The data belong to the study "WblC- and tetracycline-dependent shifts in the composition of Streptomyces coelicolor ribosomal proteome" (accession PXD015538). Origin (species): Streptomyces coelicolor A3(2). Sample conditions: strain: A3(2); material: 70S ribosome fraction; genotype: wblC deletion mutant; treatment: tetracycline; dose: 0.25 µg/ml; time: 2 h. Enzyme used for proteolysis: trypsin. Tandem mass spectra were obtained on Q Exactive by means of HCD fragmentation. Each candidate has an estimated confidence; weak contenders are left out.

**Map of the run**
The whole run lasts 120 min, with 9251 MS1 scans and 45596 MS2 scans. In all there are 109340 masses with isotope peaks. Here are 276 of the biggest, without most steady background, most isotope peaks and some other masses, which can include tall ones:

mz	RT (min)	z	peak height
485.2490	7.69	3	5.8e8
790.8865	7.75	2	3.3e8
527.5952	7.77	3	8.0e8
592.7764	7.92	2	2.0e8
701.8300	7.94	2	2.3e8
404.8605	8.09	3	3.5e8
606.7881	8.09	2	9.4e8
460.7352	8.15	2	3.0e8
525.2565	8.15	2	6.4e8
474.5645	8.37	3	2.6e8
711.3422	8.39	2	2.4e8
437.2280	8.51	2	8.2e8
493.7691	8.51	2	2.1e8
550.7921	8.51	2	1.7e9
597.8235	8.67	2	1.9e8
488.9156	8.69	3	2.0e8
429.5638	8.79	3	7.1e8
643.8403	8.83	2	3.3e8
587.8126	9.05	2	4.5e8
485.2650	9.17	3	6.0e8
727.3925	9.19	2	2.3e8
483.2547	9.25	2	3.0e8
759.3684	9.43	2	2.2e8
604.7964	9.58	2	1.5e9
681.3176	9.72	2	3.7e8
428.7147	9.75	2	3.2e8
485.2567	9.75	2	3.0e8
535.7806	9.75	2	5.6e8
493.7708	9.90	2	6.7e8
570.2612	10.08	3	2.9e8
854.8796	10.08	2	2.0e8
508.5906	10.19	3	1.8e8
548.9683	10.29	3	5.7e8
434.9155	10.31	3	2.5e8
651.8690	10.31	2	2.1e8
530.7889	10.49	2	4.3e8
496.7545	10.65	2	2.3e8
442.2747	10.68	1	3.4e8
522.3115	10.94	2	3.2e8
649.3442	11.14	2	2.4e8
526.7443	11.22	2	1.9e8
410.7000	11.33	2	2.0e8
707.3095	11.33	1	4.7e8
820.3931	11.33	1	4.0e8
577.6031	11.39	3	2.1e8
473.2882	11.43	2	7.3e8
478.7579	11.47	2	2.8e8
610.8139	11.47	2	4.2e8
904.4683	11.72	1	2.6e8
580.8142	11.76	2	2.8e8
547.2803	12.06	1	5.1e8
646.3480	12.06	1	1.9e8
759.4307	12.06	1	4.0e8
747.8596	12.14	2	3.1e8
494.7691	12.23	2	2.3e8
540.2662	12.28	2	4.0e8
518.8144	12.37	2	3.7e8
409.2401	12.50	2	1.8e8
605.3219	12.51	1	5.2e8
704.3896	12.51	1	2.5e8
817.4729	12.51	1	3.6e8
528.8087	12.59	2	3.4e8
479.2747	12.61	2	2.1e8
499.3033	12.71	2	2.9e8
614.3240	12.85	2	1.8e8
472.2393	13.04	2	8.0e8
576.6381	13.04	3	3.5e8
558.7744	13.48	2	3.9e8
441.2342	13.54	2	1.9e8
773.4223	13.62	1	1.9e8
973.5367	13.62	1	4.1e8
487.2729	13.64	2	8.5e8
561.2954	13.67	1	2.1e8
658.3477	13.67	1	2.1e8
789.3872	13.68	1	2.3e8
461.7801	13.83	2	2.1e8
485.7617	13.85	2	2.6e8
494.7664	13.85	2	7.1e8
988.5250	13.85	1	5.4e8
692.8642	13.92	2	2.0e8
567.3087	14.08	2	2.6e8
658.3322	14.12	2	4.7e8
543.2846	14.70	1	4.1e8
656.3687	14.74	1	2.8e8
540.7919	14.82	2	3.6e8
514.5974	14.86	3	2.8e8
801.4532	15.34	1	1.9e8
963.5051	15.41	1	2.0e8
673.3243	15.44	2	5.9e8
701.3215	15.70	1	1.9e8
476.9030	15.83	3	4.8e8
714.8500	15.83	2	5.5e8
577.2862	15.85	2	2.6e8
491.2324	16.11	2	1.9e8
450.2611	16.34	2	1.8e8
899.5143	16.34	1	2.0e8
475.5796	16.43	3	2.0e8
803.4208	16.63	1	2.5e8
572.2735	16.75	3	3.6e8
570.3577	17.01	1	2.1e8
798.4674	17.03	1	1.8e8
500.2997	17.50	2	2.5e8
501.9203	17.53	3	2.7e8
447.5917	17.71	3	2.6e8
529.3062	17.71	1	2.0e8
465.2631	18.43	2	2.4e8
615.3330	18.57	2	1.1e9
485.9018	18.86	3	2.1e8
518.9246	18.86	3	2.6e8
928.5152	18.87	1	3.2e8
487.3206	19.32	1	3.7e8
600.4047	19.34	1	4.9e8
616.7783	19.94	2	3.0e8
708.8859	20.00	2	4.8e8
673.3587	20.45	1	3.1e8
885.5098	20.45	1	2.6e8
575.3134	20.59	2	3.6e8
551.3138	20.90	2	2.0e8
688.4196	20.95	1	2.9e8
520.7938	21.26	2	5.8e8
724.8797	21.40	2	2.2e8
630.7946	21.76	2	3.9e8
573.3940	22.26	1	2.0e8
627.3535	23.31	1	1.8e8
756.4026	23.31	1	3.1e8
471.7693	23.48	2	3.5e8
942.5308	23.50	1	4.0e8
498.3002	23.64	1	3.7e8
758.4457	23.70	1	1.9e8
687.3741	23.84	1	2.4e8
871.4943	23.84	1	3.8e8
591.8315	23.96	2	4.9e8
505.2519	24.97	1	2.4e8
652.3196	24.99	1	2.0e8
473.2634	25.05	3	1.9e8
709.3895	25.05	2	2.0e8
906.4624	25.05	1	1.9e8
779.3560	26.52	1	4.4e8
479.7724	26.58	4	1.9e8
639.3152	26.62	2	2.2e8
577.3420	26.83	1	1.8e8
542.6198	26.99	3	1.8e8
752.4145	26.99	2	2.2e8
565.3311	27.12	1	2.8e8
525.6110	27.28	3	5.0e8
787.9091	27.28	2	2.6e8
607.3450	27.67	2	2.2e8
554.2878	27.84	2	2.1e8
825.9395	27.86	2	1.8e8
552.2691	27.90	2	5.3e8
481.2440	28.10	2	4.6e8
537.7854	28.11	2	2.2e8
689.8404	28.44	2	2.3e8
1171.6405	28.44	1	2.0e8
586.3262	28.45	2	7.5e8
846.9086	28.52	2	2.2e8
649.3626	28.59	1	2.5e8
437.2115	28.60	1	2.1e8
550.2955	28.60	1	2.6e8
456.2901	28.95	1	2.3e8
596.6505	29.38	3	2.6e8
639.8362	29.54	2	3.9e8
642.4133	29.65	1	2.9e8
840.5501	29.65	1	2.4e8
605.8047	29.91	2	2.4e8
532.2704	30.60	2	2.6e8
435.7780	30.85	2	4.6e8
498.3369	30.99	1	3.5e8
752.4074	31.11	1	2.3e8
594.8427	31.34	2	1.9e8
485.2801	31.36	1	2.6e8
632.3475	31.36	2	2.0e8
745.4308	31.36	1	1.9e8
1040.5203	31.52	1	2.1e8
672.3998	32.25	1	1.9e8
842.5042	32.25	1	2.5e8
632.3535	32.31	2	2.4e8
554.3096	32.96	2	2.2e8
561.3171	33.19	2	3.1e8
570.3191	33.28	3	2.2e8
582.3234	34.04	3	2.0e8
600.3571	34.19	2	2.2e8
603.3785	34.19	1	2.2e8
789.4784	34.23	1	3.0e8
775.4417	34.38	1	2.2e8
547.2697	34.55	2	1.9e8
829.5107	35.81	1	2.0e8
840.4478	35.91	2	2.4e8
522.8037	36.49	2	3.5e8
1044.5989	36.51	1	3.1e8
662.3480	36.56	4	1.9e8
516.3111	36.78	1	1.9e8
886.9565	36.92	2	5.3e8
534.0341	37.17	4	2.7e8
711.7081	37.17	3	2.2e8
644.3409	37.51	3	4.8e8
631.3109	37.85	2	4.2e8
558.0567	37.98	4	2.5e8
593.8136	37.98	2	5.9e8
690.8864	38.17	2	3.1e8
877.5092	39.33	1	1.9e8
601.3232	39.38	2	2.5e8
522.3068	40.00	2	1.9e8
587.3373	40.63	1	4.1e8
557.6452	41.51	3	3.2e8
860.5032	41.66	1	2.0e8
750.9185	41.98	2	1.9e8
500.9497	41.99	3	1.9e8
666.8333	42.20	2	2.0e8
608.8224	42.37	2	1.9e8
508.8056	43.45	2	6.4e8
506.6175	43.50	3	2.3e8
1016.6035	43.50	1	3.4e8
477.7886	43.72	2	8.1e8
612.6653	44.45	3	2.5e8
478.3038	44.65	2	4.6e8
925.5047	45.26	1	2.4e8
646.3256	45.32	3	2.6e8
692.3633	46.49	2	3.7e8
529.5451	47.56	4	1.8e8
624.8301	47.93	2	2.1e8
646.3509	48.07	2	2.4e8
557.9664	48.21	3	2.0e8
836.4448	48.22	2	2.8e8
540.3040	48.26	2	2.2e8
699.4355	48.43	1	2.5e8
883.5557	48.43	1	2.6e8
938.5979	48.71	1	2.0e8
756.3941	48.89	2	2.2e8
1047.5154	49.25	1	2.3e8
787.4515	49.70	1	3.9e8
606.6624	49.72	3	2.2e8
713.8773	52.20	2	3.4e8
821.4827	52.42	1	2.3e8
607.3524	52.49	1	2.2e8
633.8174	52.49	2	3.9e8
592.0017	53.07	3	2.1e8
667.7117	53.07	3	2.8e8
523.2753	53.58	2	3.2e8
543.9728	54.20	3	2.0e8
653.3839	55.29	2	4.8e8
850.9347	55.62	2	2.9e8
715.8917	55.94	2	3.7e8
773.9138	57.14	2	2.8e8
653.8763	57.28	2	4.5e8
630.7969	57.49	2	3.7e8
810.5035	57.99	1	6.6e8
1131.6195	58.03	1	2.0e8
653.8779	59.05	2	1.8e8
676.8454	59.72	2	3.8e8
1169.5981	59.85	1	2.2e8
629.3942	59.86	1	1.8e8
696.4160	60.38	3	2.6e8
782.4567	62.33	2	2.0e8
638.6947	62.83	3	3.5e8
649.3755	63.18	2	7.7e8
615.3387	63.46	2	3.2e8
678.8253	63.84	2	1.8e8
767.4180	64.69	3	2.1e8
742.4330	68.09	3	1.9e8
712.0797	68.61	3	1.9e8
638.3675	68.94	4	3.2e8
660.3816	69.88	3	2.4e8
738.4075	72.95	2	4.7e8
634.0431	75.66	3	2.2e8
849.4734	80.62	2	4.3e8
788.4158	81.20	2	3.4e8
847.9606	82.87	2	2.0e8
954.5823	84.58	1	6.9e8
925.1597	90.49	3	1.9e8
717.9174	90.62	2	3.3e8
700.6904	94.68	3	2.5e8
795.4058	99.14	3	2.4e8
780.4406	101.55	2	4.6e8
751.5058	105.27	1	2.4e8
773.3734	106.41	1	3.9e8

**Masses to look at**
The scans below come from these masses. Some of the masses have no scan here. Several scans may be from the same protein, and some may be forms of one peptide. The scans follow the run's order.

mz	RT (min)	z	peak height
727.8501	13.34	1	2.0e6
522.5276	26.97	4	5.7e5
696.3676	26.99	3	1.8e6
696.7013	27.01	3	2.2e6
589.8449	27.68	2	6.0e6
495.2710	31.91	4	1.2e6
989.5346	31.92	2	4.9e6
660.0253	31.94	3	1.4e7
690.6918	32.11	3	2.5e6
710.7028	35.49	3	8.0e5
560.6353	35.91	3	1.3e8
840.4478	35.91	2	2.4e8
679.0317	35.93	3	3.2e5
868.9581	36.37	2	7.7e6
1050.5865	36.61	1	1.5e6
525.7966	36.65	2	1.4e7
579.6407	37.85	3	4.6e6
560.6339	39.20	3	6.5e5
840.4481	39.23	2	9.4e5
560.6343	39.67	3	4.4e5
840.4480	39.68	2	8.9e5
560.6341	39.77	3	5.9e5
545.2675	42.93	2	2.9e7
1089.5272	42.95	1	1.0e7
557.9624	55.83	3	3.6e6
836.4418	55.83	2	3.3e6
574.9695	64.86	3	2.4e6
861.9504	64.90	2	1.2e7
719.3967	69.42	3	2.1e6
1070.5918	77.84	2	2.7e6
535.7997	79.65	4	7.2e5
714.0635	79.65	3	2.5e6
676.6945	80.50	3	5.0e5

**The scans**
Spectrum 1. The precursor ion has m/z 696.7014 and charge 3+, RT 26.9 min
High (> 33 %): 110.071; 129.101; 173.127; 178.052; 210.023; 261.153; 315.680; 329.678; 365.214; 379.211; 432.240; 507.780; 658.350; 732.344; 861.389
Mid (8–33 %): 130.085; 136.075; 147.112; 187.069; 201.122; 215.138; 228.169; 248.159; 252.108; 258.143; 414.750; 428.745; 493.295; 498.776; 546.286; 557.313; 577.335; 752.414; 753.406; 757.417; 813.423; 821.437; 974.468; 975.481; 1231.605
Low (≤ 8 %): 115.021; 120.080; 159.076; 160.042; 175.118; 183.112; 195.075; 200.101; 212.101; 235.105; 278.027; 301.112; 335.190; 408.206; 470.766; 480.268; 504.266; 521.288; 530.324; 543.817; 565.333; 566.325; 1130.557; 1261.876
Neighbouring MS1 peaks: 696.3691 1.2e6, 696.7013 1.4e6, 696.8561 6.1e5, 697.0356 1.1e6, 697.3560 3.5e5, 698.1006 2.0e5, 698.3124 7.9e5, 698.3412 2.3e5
Marked peaks: 147.112: y1 +K, 248.159: y2 +T, 335.190: y3 +S, 432.240: y4 +P, 546.286: y5 +N, 732.344: y7 +GE, 861.389: y8 +E, 974.468: y9 +I, 1130.557: y11 +GV, 1231.605: y12 +T, 252.108: b2 +HN, 408.206: b3 +R, 521.288: b4 +I, 261.153: b4++, 658.350: b5 +H, 329.678: b5++, 757.417: b6 +V, 379.211: b6++, 428.745: b7++ +V, 507.780: b9++ +TG, 557.313: b10++ +V, 129.101: y1-H2O, 130.085: y1-NH3, 504.266: b4-NH3, 498.776: b9-H2O++, 493.295: a4, 159.076: int. TG, 173.127: int. VT-CO, 183.112: int. VT-H2O, 187.069: int. EG, 201.122: int. VT, 212.101: int. NP, 258.143: int. VTG, 301.112: int. GEN, 110.071: imm(H)
Top hit: HNRIHVVTGVIEGENPSTK as its M+1 isotope
Conf.: 0.99
Source protein: Large ribosomal subunit protein uL4 (rplD, Q9L0D9)

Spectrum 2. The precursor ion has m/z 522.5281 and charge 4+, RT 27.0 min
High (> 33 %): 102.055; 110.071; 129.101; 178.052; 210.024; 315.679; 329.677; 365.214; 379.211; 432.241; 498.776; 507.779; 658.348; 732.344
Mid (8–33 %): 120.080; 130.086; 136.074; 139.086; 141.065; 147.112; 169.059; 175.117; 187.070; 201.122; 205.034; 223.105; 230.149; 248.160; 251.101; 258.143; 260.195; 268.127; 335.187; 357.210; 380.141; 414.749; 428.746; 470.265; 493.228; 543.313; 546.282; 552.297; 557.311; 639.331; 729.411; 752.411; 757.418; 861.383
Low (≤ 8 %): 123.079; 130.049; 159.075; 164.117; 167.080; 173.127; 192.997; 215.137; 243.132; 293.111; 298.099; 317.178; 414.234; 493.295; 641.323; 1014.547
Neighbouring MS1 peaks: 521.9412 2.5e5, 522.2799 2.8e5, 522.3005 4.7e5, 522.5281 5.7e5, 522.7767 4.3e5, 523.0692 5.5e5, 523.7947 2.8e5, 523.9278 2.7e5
Marked peaks: 147.112: y1 +K, 248.160: y2 +T, 335.187: y3 +S, 432.241: y4 +P, 546.282: y5 +N, 732.344: y7 +GE, 861.383: y8 +E, 658.348: b5, 329.677: b5++, 757.418: b6 +V, 379.211: b6++, 428.746: b7++ +V, 1014.547: b9 +TG, 507.779: b9++, 557.311: b10++ +V, 129.101: y1-H2O, 130.086: y1-NH3, 230.149: y2-H2O, 317.178: y3-H2O, 414.234: y4-H2O, 641.323: b5-NH3, 470.265: b8-H2O++, 498.776: b9-H2O++, 141.065: int. TG-H2O, 159.075: int. TG, 169.059: int. EG-H2O, 173.127: int. VT-CO, 187.070: int. EG, 201.122: int. VT, 215.137: int. IE-CO, 243.132: int. IE, 258.143: int. VTG, 357.210: int. VVTG, 102.055: imm(E), 110.071: imm(H)
Top hit: HNRIHVVTGVIEGENPSTK
Conf.: 0.99
Source protein: Large ribosomal subunit protein uL4 (rplD, Q9L0D9)

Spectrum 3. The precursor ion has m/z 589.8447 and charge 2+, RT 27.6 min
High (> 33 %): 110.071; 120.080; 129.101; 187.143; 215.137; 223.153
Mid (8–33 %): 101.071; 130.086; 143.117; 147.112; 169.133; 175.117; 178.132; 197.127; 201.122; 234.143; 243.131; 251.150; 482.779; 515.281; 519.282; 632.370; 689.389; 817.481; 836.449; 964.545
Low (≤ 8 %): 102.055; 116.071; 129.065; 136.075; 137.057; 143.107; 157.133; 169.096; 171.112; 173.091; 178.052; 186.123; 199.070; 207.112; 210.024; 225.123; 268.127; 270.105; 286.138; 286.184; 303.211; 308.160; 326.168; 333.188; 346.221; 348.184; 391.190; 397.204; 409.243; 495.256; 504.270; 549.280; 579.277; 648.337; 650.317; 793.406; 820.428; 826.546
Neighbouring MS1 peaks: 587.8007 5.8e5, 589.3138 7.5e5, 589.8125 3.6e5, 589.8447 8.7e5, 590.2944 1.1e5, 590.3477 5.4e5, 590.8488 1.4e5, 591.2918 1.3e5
Marked peaks: 147.112: y1 +K, 303.211: y2 +R, 519.282: y4 +SE, 632.370: y5 +I, 817.481: y7 +GK, 409.243: y7++, 964.545: y8 +F, 482.779: y8++, 215.137: b2 +TL, 129.101: y1-H2O, 130.086: y1-NH3, 286.184: y2-NH3, 197.127: b2-H2O, 187.143: a2, 333.188: int. FGK, 102.055: imm(E), 120.080: imm(F)
Top hit: TLFGKISERK
Conf.: 0.99
Source protein: Large ribosomal subunit protein uL4 (rplD, Q9L0D9)

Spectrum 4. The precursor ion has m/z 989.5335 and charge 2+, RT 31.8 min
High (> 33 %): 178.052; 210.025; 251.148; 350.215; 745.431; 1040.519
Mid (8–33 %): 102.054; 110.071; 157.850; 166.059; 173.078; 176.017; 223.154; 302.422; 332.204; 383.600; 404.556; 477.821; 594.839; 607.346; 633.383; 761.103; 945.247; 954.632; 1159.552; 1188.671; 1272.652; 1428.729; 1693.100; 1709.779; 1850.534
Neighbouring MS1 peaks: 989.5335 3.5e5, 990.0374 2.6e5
Marked peaks: 1159.552: y11, 1272.652: y12 +I, 1428.729: y14 +GV, 251.148: b2 +IH, 350.215: b3 +V, 607.346: b6 +VTG, 332.204: b3-H2O, 223.154: a2, 102.054: imm(E), 110.071: imm(H)
Top hit: IHVVTGVIEGENPSTKAAR
Conf.: 0.90
Source protein: Large ribosomal subunit protein uL4 (rplD, Q9L0D9)

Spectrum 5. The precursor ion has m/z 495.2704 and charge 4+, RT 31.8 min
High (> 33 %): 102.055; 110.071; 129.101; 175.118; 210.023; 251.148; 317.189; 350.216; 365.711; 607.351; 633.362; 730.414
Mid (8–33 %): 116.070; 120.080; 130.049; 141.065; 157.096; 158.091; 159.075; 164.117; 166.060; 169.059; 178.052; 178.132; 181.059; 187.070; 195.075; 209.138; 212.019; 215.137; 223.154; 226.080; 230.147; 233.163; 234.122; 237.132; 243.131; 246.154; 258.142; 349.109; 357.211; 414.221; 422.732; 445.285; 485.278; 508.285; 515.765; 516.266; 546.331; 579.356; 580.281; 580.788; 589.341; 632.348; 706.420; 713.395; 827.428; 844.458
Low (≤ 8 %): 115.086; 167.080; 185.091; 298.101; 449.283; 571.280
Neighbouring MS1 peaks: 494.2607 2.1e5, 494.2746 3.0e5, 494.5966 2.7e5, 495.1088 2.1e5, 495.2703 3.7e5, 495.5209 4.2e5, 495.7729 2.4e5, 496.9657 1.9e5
Same neutral mass as scan 4, in a different charge state and at about the same time. The peaks in common include scan 4's b2, b3 and b6.
Marked peaks: 175.118: y1 +R, 246.154: y2 +A, 317.189: y3 +A, 445.285: y4 +K, 546.331: y5 +T, 633.362: y6 +S, 730.414: y7 +P, 365.711: y7++, 844.458: y8 +N, 422.732: y8++, 515.765: y10++ +GE, 580.281: y11++ +E, 251.148: b2 +IH, 350.216: b3 +V, 449.283: b4 +V, 607.351: b6 +TG, 706.420: b7 +V, 158.091: y1-NH3, 713.395: y7-NH3, 827.428: y8-NH3, 414.221: y8-NH3++, 571.280: y11-H2O++, 589.341: b6-H2O, 223.154: a2, 579.356: a6, 129.101: int. GV-CO, 141.065: int. TG-H2O, 157.096: int. GV, 159.075: int. TG, 167.080: int. PS-H2O, 169.059: int. EG-H2O, 185.091: int. PS, 187.070: int. EG, 209.138: int. HV-CO, 215.137: int. IE-CO, 230.147: int. TK, 237.132: int. HV, 243.131: int. IE, 258.142: int. VTG, 357.211: int. VVTG, 102.055: imm(E), 110.071: imm(H), 516.266: y10++ isotope, 580.788: y11++ isotope
Top hit: IHVVTGVIEGENPSTKAAR
Conf.: 0.99
Source protein: Large ribosomal subunit protein uL4 (rplD, Q9L0D9)

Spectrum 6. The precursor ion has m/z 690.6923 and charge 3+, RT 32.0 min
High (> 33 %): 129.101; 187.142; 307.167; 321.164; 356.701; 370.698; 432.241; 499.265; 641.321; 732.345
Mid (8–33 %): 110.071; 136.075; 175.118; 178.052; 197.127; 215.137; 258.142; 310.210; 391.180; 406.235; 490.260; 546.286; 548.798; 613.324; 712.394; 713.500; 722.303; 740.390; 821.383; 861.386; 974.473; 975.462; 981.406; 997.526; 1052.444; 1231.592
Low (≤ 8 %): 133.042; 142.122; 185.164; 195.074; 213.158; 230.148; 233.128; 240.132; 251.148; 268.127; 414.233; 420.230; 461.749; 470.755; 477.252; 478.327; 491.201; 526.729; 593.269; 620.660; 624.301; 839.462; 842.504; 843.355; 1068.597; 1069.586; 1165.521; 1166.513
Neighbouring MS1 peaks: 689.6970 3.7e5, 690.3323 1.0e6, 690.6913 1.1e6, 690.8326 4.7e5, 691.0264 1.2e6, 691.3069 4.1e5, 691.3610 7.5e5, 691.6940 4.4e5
Relative to scan 2, the neutral mass is about 17.03 Da lighter. Shared peaks include that scan's y4, y5, y7 and y8. Shifted by that mass, divided by the ion's charge: scan 2's b5 to 641.321, b5++ to 321.164, b6 to 740.390, b6++ to 370.698, b7++ to 420.230.
Marked peaks: 432.241: y4, 546.286: y5 +N, 732.345: y7 +GE, 861.386: y8 +E, 974.473: y9 +I, 391.180: b3 +HN(-nh3)R, 641.321: b5 +IH, 321.164: b5++, 740.390: b6 +V, 370.698: b6++, 839.462: b7 +V, 420.230: b7++, 470.755: b8++ +T, 997.526: b9 +G, 499.265: b9++, 548.798: b10++ +V, 129.101: y1-H2O, 230.148: y2-H2O, 414.233: y4-H2O, 461.749: b8-H2O++, 490.260: b9-H2O++, 613.324: a5, 712.394: a6, 185.164: int. VI-CO, 213.158: int. VI, 240.132: int. VTG-H2O, 251.148: int. IH, 258.142: int. VTG, 110.071: imm(H)
Top hit: HN(-nh3)RIHVVTGVIEGENPSTK
Conf.: 0.70
Source protein: Large ribosomal subunit protein uL4 (rplD, Q9L0D9), if the peptide is right

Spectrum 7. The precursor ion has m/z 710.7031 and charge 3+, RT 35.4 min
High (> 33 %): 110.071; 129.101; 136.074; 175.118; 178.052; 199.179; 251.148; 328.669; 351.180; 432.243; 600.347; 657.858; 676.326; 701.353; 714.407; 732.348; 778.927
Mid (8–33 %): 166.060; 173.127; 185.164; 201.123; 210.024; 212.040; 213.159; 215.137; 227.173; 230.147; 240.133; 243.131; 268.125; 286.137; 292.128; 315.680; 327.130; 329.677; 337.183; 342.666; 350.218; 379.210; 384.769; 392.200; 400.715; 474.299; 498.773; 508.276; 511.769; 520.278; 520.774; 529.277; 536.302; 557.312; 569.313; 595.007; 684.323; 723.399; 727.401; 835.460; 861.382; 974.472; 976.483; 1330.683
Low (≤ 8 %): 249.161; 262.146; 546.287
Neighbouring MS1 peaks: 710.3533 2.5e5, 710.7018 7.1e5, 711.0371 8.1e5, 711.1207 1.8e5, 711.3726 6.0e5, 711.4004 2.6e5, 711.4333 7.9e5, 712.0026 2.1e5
Marked peaks: 432.243: y4, 546.287: y5 +N, 732.348: y7 +GE, 861.382: y8 +E, 974.472: y9 +I, 1330.683: y13, 701.353: b5, 351.180: b5++, 400.715: b6++ +V, 529.277: b9++ +VTG, 129.101: y1-H2O, 230.147: y2-H2O, 684.323: b5-NH3, 342.666: b5-NH3++, 392.200: b6-NH3++, 520.278: b9-H2O++, 520.774: b9-NH3++, 268.125: int. PST-H2O, 286.137: int. PST, 350.218: int. IHV, 110.071: imm(H)
Top hit: (carb)-HNRIHVVTGVIEGENPSTK
Conf.: 0.25
Source protein: Large ribosomal subunit protein uL4 (rplD, Q9L0D9), if the peptide is right

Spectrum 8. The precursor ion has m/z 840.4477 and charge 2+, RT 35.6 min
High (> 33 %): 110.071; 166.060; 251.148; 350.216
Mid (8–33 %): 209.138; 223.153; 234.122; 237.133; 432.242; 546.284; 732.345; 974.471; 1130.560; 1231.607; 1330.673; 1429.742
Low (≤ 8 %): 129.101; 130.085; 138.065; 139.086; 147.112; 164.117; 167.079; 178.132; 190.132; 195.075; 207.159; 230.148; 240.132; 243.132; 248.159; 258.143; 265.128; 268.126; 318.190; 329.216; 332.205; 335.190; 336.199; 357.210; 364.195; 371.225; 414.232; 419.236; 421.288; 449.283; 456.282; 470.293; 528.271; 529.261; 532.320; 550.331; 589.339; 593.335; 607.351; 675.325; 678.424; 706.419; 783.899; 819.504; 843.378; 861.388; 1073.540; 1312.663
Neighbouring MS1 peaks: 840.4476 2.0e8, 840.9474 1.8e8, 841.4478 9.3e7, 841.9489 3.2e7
Compared with scan 4, this peptide measures about 298.17 Da lighter. Shared peaks include that scan's b2, b3 and b6. Moved by the same mass: scan 4's y11 to 861.388 (y8 here), y12 to 974.471 (y9 here), y14 to 1130.560 (y11 here).
Marked peaks: 147.112: y1 +K, 248.159: y2 +T, 335.190: y3 +S, 432.242: y4 +P, 546.284: y5 +N, 675.325: y6 +E, 732.345: y7 +G, 861.388: y8 +E, 974.471: y9 +I, 1073.540: y10 +V, 1130.560: y11 +G, 1231.607: y12 +T, 1330.673: y13 +V, 1429.742: y14 +V, 783.899: y15++ +H, 251.148: b2 +IH, 350.216: b3 +V, 449.283: b4 +V, 550.331: b5 +T, 607.351: b6 +G, 706.419: b7 +V, 819.504: b8 +I, 129.101: y1-H2O, 130.085: y1-NH3, 230.148: y2-H2O, 414.232: y4-H2O, 528.271: y5-H2O, 529.261: y5-NH3, 843.378: y8-H2O, 1312.663: y13-H2O, 332.205: b3-H2O, 532.320: b5-H2O, 589.339: b6-H2O, 223.153: a2, 421.288: a4, 678.424: a7, 209.138: int. HV-CO, 237.133: int. HV, 240.132: int. VTG-H2O, 243.132: int. IE, 258.143: int. VTG, 336.199: int. HVV, 357.210: int. VVTG, 371.225: int. TGVI, 110.071: imm(H)
Top hit: IHVVTGVIEGENPSTK
Conf.: 0.99
Source protein: Large ribosomal subunit protein uL4 (rplD, Q9L0D9)

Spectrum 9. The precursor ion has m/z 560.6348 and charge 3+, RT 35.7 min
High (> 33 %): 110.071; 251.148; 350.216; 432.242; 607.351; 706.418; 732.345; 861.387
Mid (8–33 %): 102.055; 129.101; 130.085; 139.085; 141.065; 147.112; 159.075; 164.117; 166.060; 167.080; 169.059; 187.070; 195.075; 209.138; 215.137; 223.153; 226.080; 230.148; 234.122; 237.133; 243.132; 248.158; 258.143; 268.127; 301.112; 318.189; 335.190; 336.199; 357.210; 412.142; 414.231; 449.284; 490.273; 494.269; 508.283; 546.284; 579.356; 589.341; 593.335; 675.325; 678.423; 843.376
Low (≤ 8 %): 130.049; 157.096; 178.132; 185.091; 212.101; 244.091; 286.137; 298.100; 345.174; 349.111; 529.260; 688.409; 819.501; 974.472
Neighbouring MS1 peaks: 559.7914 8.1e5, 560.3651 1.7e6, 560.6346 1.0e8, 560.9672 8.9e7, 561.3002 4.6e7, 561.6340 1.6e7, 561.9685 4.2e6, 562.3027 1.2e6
Same neutral mass as scan 8, in a different charge state and at about the same time. Recurring here: that scan's y2, y3, y4, y5, y6, y7, y8 and y9.
Marked peaks: 147.112: y1 +K, 248.158: y2 +T, 335.190: y3 +S, 432.242: y4 +P, 546.284: y5 +N, 675.325: y6 +E, 732.345: y7 +G, 861.387: y8 +E, 974.472: y9 +I, 251.148: b2 +IH, 350.216: b3 +V, 449.284: b4 +V, 607.351: b6 +TG, 706.418: b7 +V, 819.501: b8 +I, 129.101: y1-H2O, 130.085: y1-NH3, 230.148: y2-H2O, 414.231: y4-H2O, 529.260: y5-NH3, 843.376: y8-H2O, 589.341: b6-H2O, 688.409: b7-H2O, 223.153: a2, 579.356: a6, 678.423: a7, 141.065: int. TG-H2O, 157.096: int. GV, 159.075: int. TG, 167.080: int. PS-H2O, 169.059: int. EG-H2O, 185.091: int. PS, 187.070: int. EG, 209.138: int. HV-CO, 212.101: int. NP, 215.137: int. IE-CO, 226.080: int. EN-H2O, 237.133: int. HV, 243.132: int. IE, 244.091: int. EN, 258.143: int. VTG, 268.127: int. PST-H2O, 286.137: int. PST, 301.112: int. GEN, 336.199: int. HVV, 357.210: int. VVTG, 102.055: imm(E), 110.071: imm(H)
Top hit: IHVVTGVIEGENPSTK
Conf.: 0.99
Source protein: Large ribosomal subunit protein uL4 (rplD, Q9L0D9)

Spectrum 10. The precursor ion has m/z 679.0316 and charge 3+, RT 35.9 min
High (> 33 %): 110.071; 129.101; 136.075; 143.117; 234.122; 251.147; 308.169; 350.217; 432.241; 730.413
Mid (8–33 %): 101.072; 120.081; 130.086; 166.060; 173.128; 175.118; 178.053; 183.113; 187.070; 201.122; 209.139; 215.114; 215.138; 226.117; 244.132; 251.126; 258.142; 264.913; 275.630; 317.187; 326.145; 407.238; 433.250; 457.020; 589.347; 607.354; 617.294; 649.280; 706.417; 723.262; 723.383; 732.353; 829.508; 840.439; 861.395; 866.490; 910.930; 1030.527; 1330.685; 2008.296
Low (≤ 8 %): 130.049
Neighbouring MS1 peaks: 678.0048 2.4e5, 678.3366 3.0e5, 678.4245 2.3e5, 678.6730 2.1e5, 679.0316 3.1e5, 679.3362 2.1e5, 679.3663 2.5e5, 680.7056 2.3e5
Marked peaks: no assignments
Top hit: not identified

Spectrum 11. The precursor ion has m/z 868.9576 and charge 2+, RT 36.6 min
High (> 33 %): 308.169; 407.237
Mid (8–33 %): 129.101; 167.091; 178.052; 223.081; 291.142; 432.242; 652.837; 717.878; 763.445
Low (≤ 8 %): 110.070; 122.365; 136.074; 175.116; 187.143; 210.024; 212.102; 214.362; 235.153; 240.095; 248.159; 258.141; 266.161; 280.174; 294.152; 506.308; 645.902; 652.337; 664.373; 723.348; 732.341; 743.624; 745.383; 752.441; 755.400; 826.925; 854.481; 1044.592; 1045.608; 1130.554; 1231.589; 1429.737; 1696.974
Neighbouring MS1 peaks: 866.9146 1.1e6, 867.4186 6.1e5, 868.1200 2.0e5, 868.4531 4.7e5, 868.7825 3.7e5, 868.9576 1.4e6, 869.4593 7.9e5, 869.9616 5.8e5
Marked peaks: 248.159: y2 +TK, 432.242: y4 +PS, 732.341: y7 +GEN, 1130.554: y11, 1231.589: y12 +T, 1429.737: y14 +VV, 308.169: b2 +IH(cam), 407.237: b3 +V, 506.308: b4 +V, 664.373: b6 +TG, 763.445: b7 +V, 745.383: b14++, 129.101: y1-H2O, 1044.592: b10-H2O, 280.174: a2, 212.102: int. NP, 258.141: int. VTG, 266.161: int. H(cam)V-CO, 294.152: int. H(cam)V, 110.070: imm(H)
Top hit: IH(cam)VVTGVIEGENPSTK
Conf.: 0.40
Alternatives: (cam)-IHVVTGVIEGENPSTK [0.30]
These differ only in where the modification sits.
Source protein: Large ribosomal subunit protein uL4 (rplD, Q9L0D9), if the peptide is right

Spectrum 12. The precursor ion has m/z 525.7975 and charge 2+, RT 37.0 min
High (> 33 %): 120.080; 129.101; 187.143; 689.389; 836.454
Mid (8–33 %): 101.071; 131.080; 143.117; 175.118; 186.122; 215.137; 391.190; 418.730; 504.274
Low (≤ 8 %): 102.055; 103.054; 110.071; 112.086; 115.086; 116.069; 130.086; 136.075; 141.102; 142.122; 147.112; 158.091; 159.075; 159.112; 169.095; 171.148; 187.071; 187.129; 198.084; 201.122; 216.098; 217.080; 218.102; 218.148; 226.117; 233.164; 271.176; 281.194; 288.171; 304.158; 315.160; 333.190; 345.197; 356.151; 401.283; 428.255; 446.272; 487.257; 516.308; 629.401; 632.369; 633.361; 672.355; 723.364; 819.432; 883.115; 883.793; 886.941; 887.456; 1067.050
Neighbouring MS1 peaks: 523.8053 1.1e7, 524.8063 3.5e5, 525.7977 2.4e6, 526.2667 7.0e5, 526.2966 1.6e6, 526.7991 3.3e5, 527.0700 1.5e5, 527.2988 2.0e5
Compared with scan 3, this peptide measures about 128.09 Da lighter. Shared peaks include that scan's b2. Moved by the same mass, divided by the ion's charge: scan 3's y2 to 175.118 (y1 here), y4 to 391.190 (y3 here), y5 to 504.274 (y4 here), y7 to 689.389 (y6 here), y7++ to 345.197 (y6++ here).
Marked peaks: 175.118: y1 +R, 304.158: y2 +E, 391.190: y3 +S, 504.274: y4 +I, 632.369: y5 +K, 689.389: y6 +G, 345.197: y6++, 836.454: y7 +F, 418.730: y7++, 215.137: b2 +TL, 158.091: y1-NH3, 672.355: y6-NH3, 819.432: y7-NH3, 187.143: a2, 186.122: int. GK, 201.122: int. IS, 217.080: int. SE, 333.190: int. FGK, 446.272: int. LFGK, 102.055: imm(E), 112.086: imm(R-NH3), 120.080: imm(F)
Top hit: TLFGKISER
Conf.: 0.99
Source protein: Large ribosomal subunit protein uL4 (rplD, Q9L0D9)

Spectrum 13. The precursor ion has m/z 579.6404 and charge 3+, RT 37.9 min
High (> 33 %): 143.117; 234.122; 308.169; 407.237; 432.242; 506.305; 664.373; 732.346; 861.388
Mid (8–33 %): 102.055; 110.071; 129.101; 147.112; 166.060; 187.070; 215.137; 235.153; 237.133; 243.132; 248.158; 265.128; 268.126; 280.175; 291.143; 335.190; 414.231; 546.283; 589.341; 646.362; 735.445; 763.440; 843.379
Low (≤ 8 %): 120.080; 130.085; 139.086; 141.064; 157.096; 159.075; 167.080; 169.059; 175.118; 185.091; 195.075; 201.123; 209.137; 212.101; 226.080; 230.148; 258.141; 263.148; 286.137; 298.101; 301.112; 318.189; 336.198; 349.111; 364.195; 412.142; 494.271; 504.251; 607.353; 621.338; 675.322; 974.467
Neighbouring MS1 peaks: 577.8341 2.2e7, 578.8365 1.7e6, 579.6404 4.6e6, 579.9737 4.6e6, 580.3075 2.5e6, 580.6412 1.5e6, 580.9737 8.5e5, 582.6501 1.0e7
Against scan 9, the neutral mass is about 57.02 Da heavier. The peaks in common include that scan's y2, y3, y4, y5, y6, y7, y8 and y9. Shifted by that mass: scan 9's b2 to 308.169, b3 to 407.237, b4 to 506.305, b6 to 664.373, b7 to 763.440.
Marked peaks: 147.112: y1 +K, 248.158: y2 +T, 335.190: y3 +S, 432.242: y4 +P, 546.283: y5 +N, 675.322: y6 +E, 732.346: y7 +G, 861.388: y8 +E, 974.467: y9 +I, 308.169: b2 +(cam)-IH, 407.237: b3 +V, 506.305: b4 +V, 607.353: b5 +T, 664.373: b6 +G, 763.440: b7 +V, 129.101: y1-H2O, 130.085: y1-NH3, 230.148: y2-H2O, 414.231: y4-H2O, 843.379: y8-H2O, 589.341: b5-H2O, 646.362: b6-H2O, 143.117: a1, 280.175: a2, 735.445: a7, 141.064: int. TG-H2O, 157.096: int. GV, 159.075: int. TG, 167.080: int. PS-H2O, 169.059: int. EG-H2O, 185.091: int. PS, 187.070: int. EG, 201.123: int. VT, 209.137: int. HV-CO, 212.101: int. NP, 215.137: int. IE-CO, 237.133: int. HV, 243.132: int. IE, 258.141: int. VTG, 268.126: int. PST-H2O, 286.137: int. PST, 301.112: int. GEN, 336.198: int. HVV, 102.055: imm(E), 110.071: imm(H)
Top hit: (cam)-IHVVTGVIEGENPSTK
Conf.: 0.65
Alternatives: IH(cam)VVTGVIEGENPSTK [0.10]
These differ only in where the modification sits.
Source protein: Large ribosomal subunit protein uL4 (rplD, Q9L0D9), if the peptide is right

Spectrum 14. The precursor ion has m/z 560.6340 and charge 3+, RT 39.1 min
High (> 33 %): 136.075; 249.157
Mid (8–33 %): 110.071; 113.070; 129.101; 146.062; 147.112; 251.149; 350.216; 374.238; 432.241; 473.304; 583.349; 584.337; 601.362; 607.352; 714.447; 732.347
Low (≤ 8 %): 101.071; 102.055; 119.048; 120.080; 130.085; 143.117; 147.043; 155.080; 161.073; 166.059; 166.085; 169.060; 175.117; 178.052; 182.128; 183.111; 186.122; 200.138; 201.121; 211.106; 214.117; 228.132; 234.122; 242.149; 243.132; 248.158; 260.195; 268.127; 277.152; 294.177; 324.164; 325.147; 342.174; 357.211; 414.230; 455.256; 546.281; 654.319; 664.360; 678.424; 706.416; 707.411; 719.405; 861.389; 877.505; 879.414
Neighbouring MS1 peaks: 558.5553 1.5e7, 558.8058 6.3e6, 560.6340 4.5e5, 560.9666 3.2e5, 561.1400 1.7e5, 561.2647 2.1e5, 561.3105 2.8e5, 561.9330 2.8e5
The same neutral mass as scan 8, in a different charge state, but 3 min later. The peaks in common include scan 8's b6, b7, y1, y2, y4, y5, y7 and y8.
Marked peaks: 147.112: y1 +K, 248.158: y2 +T, 432.241: y4 +PS, 546.281: y5 +N, 732.347: y7 +GE, 861.389: y8 +E, 251.149: b2 +IH, 350.216: b3 +V, 607.352: b6 +VTG, 706.416: b7 +V, 129.101: y1-H2O, 130.085: y1-NH3, 414.230: y4-H2O, 678.424: a7, 102.055: imm(E), 110.071: imm(H)
Top hit: IHVVTGVIEGENPSTK
Conf.: 0.99
Source protein: Large ribosomal subunit protein uL4 (rplD, Q9L0D9)

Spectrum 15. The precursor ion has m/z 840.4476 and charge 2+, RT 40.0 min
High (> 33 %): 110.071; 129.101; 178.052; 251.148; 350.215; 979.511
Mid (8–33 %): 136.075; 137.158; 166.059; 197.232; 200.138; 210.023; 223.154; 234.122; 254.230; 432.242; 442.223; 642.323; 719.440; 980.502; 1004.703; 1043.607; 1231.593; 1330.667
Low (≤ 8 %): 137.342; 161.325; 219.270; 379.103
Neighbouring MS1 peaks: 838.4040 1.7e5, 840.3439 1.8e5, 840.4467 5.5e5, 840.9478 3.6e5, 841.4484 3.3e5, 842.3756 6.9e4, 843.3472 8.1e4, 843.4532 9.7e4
The same precursor as scan 8, but 4 min later. Shared peaks include scan 8's b2, b3, y4, y12 and y13.
Marked peaks: 432.242: y4, 1231.593: y12, 1330.667: y13 +V, 251.148: b2 +IH, 350.215: b3 +V, 129.101: y1-H2O, 223.154: a2, 110.071: imm(H)
Top hit: IHVVTGVIEGENPSTK
Conf.: 0.90
Source protein: Large ribosomal subunit protein uL4 (rplD, Q9L0D9)

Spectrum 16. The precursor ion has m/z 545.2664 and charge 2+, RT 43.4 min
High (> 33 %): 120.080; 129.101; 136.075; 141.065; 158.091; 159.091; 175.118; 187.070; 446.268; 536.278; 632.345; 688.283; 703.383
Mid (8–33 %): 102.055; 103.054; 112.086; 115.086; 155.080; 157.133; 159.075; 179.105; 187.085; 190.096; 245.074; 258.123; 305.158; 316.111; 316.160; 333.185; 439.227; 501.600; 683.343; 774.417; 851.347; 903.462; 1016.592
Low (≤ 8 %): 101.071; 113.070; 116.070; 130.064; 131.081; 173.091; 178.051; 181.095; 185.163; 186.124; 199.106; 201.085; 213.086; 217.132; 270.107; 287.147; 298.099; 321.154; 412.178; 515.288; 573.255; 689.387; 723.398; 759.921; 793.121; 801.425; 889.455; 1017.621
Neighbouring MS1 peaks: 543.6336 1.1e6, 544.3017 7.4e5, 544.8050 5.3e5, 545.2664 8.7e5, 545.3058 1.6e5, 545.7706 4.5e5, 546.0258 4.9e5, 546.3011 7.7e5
Marked peaks: 175.118: y1 +R, 333.185: y3 +SA, 446.268: y4 +L, 632.345: y5 +W, 703.383: y6 +A, 774.417: y7 +A, 903.462: y8 +E, 187.070: b2 +AD, 316.111: b3 +E, 158.091: y1-NH3, 316.160: y3-NH3, 298.099: b3-H2O, 159.075: a2, 102.055: imm(E), 112.086: imm(R-NH3), 159.091: imm(W)
Top hit: ADEAAWLSAR
Conf.: 0.99
Source protein: Large ribosomal subunit protein uL4 (rplD, Q9L0D9)

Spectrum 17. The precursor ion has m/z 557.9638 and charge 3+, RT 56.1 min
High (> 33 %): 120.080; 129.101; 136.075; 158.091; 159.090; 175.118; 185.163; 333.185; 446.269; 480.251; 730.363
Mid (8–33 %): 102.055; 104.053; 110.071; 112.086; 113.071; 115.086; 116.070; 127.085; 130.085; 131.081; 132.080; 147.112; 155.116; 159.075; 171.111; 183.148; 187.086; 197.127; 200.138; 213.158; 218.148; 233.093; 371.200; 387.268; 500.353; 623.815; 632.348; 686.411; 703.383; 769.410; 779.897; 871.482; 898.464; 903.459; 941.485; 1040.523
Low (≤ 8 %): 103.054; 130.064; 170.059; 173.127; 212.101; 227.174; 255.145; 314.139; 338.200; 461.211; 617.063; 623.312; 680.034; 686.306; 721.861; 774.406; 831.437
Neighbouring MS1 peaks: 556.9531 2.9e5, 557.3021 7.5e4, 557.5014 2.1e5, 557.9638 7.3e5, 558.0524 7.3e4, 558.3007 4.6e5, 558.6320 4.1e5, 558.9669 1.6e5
Against scan 16, this peptide measures about 582.35 Da heavier. Shared peaks include that scan's y1, y3, y4, y5, y6 and y8. Moved by the same mass: that scan's b2 to 769.410 (b7 here), b3 to 898.464 (b8 here).
Marked peaks: 175.118: y1 +R, 333.185: y3 +SA, 446.269: y4 +L, 632.348: y5 +W, 703.383: y6 +A, 903.459: y8 +EA, 623.312: y11++ +RAD, 730.363: y13++ +VD, 779.897: y14++ +V, 213.158: b2 +LV, 769.410: b7, 898.464: b8 +E, 1040.523: b10 +AA, 158.091: y1-NH3, 185.163: a2, 131.081: int. SA-CO, 159.075: int. SA, 371.200: int. VDR, 102.055: imm(E), 112.086: imm(R-NH3), 159.090: imm(W), 623.815: y11++ isotope
Top hit: LVVDRADEAAWLSAR
Conf.: 0.99
Source protein: Large ribosomal subunit protein uL4 (rplD, Q9L0D9)

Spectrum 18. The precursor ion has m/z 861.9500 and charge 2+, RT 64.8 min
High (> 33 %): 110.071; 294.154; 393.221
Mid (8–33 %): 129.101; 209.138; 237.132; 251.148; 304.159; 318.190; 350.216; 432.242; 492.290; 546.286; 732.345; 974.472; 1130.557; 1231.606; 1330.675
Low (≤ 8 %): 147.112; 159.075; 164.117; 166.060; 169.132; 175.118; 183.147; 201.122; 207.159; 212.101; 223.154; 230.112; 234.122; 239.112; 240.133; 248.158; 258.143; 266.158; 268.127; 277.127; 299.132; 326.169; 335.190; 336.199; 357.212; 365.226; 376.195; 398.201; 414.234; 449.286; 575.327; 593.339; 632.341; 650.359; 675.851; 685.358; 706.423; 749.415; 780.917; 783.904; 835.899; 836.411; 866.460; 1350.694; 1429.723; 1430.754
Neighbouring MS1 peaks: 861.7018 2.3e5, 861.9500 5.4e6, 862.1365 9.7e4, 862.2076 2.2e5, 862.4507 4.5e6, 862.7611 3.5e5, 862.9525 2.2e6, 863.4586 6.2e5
Against scan 9, the neutral mass is about 43.00 Da heavier. Shared peaks include that scan's y1, y2, y3, y4, y5, y7 and y9. Moved by the same mass: that scan's b2 to 294.154, b3 to 393.221, b4 to 492.290, b6 to 650.359.
Marked peaks: 147.112: y1 +K, 248.158: y2 +T, 335.190: y3 +S, 432.242: y4 +P, 546.286: y5 +N, 732.345: y7 +GE, 974.472: y9 +IE, 1130.557: y11 +GV, 1231.606: y12 +T, 1330.675: y13 +V, 783.904: y15++ +HV, 294.154: b2 +(carb)-IH, 393.221: b3 +V, 492.290: b4 +V, 593.339: b5 +T, 650.359: b6 +G, 414.234: y4-H2O, 575.327: b5-H2O, 632.341: b6-H2O, 129.101: a1, 266.158: a2, 365.226: a3, 159.075: int. TG, 201.122: int. VT, 209.138: int. HV-CO, 212.101: int. NP, 237.132: int. HV, 240.133: int. VTG-H2O, 258.143: int. VTG, 299.132: int. NPS, 336.199: int. HVV, 357.212: int. VVTG, 110.071: imm(H)
Top hit: (carb)-IHVVTGVIEGENPSTK
Conf.: 0.90
Source protein: Large ribosomal subunit protein uL4 (rplD, Q9L0D9)

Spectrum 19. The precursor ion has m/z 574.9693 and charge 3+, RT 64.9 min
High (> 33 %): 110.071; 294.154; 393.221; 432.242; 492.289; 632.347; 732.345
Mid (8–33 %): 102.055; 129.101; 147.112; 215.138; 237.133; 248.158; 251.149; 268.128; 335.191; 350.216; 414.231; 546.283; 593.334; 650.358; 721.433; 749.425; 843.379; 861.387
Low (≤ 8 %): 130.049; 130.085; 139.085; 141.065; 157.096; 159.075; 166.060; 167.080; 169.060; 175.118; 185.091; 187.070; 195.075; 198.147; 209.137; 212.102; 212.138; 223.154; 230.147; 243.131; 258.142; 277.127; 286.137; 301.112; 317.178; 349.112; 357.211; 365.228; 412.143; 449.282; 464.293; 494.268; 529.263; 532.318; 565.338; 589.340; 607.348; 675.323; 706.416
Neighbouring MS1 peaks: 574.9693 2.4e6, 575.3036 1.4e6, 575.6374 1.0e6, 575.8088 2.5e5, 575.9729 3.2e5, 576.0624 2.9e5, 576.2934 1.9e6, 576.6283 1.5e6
The same neutral mass as scan 18, at another charge and at about the same time. Recurring here: that scan's b5, b6, y1, y2, y3, y4, y5 and y7.
Marked peaks: 147.112: y1 +K, 248.158: y2 +T, 335.191: y3 +S, 432.242: y4 +P, 546.283: y5 +N, 675.323: y6 +E, 732.345: y7 +G, 861.387: y8 +E, 157.096: b1 +(carb)-I, 294.154: b2 +H, 393.221: b3 +V, 492.289: b4 +V, 593.334: b5 +T, 650.358: b6 +G, 749.425: b7 +V, 130.085: y1-NH3, 230.147: y2-H2O, 317.178: y3-H2O, 414.231: y4-H2O, 529.263: y5-NH3, 843.379: y8-H2O, 632.347: b6-H2O, 129.101: a1, 365.228: a3, 464.293: a4, 565.338: a5, 721.433: a7, 141.065: int. TG-H2O, 159.075: int. TG, 167.080: int. PS-H2O, 169.060: int. EG-H2O, 185.091: int. PS, 187.070: int. EG, 209.137: int. HV-CO, 212.102: int. NP, 215.138: int. IE-CO, 237.133: int. HV, 243.131: int. IE, 258.142: int. VTG, 268.128: int. PST-H2O, 286.137: int. PST, 301.112: int. GEN, 357.211: int. VVTG, 102.055: imm(E), 110.071: imm(H)
Top hit: (carb)-IHVVTGVIEGENPSTK
Conf.: 0.90
Source protein: Large ribosomal subunit protein uL4 (rplD, Q9L0D9)

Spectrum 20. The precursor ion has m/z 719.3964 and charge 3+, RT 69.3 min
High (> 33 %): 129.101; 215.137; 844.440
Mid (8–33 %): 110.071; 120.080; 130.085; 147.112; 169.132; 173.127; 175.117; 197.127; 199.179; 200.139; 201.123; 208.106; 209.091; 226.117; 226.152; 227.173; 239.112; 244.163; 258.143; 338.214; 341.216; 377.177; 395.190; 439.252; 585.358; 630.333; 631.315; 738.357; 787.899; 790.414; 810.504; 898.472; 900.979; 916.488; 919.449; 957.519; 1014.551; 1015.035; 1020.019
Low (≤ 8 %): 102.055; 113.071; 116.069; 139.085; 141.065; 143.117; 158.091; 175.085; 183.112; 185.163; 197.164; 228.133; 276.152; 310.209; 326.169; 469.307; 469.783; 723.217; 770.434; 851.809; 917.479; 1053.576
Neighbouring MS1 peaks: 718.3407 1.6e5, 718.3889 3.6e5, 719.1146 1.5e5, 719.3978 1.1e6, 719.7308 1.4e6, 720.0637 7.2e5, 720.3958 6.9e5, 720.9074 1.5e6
Marked peaks: 175.117: y1 +R, 790.414: y7, 919.449: y8 +E, 631.315: y11++ +RAD, 738.357: y13++ +VD, 787.899: y14++ +V, 844.440: y15++ +L, 900.979: y16++ +L, 957.519: y17++ +L, 1014.551: y18++ +N, 469.307: b4, 158.091: y1-NH3, 630.333: y5-H2O, 226.117: b2-NH3, 113.071: b2-H2O++, 338.214: b3-H2O, 226.152: b4-H2O++, 341.216: int. NLL, 102.055: imm(E)
Top hit: KNLLLVVDRADEAAW(ox)LSAR
Conf.: 0.70
Source protein: Large ribosomal subunit protein uL4 (rplD, Q9L0D9), if the peptide is right

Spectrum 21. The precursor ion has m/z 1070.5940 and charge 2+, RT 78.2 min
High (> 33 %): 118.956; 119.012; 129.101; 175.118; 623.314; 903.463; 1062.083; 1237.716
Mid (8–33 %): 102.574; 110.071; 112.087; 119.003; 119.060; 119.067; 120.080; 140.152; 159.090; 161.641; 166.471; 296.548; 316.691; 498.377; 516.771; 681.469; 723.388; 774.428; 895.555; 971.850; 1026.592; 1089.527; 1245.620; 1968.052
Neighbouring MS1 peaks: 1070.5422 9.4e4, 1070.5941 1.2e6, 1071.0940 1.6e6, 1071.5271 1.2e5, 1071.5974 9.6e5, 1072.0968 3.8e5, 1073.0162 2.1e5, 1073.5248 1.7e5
Relative to scan 17, the neutral mass is about 468.30 Da heavier. The peaks in common include scan 17's y1, y8 and y11++. Shifted by that mass: that scan's b2 to 681.469 (b6 here), b7 to 1237.716 (b11 here).
Marked peaks: 175.118: y1 +R, 774.428: y7, 903.463: y8 +E, 1089.527: y10 +AD, 1245.620: y11 +R, 623.314: y11++, 681.469: b6, 895.555: b8 +VD, 1237.716: b11 +RAD, 1062.083: prec-NH3++, 112.087: imm(R-NH3), 159.090: imm(W)
Top hit: KNLLLVVDRADEAAWLSAR
Conf.: 0.90
Source protein: Large ribosomal subunit protein uL4 (rplD, Q9L0D9)

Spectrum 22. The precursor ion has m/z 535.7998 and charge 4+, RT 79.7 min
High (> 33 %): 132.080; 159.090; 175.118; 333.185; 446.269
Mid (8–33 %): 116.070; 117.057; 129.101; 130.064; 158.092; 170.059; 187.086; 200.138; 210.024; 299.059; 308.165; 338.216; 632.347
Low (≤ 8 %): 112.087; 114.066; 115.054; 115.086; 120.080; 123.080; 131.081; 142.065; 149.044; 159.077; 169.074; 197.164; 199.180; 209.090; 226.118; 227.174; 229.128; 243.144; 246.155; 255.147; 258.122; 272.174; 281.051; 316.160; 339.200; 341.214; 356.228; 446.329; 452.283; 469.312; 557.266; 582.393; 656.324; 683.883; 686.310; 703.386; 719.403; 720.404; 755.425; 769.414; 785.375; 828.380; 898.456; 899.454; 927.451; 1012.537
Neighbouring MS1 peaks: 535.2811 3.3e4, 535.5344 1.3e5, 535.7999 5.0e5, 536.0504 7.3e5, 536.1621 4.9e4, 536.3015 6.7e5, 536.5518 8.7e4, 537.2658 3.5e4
Against scan 17, the neutral mass is about 468.30 Da heavier. Shared peaks include that scan's y1, y3, y4, y5 and y6.
Marked peaks: 175.118: y1 +R, 246.155: y2 +A, 333.185: y3 +S, 446.269: y4 +L, 632.347: y5 +W, 703.386: y6 +A, 243.144: b2 +KN, 356.228: b3 +L, 469.312: b4 +L, 582.393: b5 +L, 683.883: b12++, 719.403: b13++ +A, 158.092: y1-NH3, 229.128: y2-NH3, 316.160: y3-NH3, 308.165: y5-NH3++, 226.118: b2-NH3, 338.216: b3-H2O, 339.200: b3-NH3, 452.283: b4-NH3, 131.081: int. SA-CO, 159.077: int. SA, 199.180: int. LL-CO, 227.174: int. LL, 258.122: int. AW, 341.214: int. NLL, 112.087: imm(R-NH3), 159.090: imm(W)
Top hit: KNLLLVVDRADEAAWLSAR
Conf.: 0.99
Source protein: Large ribosomal subunit protein uL4 (rplD, Q9L0D9)

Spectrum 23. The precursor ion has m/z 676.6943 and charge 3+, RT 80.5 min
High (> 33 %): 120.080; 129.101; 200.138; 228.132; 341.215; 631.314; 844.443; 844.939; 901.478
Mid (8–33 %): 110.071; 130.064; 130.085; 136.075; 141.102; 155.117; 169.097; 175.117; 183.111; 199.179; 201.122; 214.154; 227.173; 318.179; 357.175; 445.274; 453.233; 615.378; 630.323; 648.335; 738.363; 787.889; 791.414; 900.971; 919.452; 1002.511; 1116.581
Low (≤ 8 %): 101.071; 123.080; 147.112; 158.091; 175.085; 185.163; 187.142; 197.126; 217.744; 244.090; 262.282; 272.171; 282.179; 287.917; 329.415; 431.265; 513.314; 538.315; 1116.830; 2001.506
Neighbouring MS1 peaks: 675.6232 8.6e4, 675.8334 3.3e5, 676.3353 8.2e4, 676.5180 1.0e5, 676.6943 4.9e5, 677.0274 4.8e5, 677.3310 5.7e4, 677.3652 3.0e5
Marked peaks: 175.117: y1 +R, 648.335: y5, 919.452: y8 +EAA, 631.314: y11++ +RAD, 738.363: y13++ +VD, 787.889: y14++ +V, 844.443: y15++ +L, 900.971: y16++ +L, 228.132: b2 +NL, 341.215: b3 +L, 158.091: y1-NH3, 630.323: y5-H2O, 200.138: a2, 844.939: y15++ isotope, 901.478: y16++ isotope
Top hit: NLLLVVDRADEAAW(ox)LSAR
Conf.: 0.35
Source protein: Large ribosomal subunit protein uL4 (rplD, Q9L0D9), if the peptide is right

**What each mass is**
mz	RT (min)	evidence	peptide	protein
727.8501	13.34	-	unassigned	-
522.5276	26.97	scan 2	HNRIHVVTGVIEGENPSTK	rplD
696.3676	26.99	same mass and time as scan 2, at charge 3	HNRIHVVTGVIEGENPSTK	rplD
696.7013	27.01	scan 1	HNRIHVVTGVIEGENPSTK as its M+1 isotope	rplD
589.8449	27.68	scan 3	TLFGKISERK	rplD
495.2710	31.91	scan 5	IHVVTGVIEGENPSTKAAR	rplD
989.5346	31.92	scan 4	IHVVTGVIEGENPSTKAAR	rplD
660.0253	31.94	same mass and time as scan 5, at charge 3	IHVVTGVIEGENPSTKAAR	rplD
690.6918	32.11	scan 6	HN(-nh3)RIHVVTGVIEGENPSTK (uncertain)	rplD, if the peptide is right
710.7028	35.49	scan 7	(carb)-HNRIHVVTGVIEGENPSTK (only a guess)	rplD, if the peptide is right
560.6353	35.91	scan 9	IHVVTGVIEGENPSTK	rplD
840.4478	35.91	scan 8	IHVVTGVIEGENPSTK	rplD
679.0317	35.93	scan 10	unassigned	-
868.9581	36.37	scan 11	IH(cam)VVTGVIEGENPSTK (only a guess)	rplD, if the peptide is right
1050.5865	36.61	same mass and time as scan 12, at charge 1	TLFGKISER	rplD
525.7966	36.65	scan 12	TLFGKISER	rplD
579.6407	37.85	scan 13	(cam)-IHVVTGVIEGENPSTK (uncertain)	rplD, if the peptide is right
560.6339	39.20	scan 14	IHVVTGVIEGENPSTK	rplD
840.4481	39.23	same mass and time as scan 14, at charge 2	IHVVTGVIEGENPSTK	rplD
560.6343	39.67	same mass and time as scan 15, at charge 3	IHVVTGVIEGENPSTK	rplD
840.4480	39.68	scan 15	IHVVTGVIEGENPSTK	rplD
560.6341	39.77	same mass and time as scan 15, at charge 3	IHVVTGVIEGENPSTK	rplD
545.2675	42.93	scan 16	ADEAAWLSAR	rplD
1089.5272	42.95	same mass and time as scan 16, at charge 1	ADEAAWLSAR	rplD
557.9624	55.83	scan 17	LVVDRADEAAWLSAR	rplD
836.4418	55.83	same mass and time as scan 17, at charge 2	LVVDRADEAAWLSAR	rplD
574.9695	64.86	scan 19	(carb)-IHVVTGVIEGENPSTK	rplD
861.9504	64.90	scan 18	(carb)-IHVVTGVIEGENPSTK	rplD
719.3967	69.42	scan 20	KNLLLVVDRADEAAW(ox)LSAR (uncertain)	rplD, if the peptide is right
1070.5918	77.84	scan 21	KNLLLVVDRADEAAWLSAR	rplD
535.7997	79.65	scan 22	KNLLLVVDRADEAAWLSAR	rplD
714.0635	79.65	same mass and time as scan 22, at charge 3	KNLLLVVDRADEAAWLSAR	rplD
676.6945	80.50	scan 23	NLLLVVDRADEAAW(ox)LSAR (only a guess)	rplD, if the peptide is right

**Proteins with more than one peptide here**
- Scans 1, 2, 3, 4, 5, 8, 9, 12, 14, 15, 16, 17, 18, 19, 21 and 22: 8 peptides of Large ribosomal subunit protein uL4 (rplD, Q9L0D9). These scans cover residues 121-170 of its 219 residues. Scans 6, 7, 11, 13, 20 and 23 may belong here too.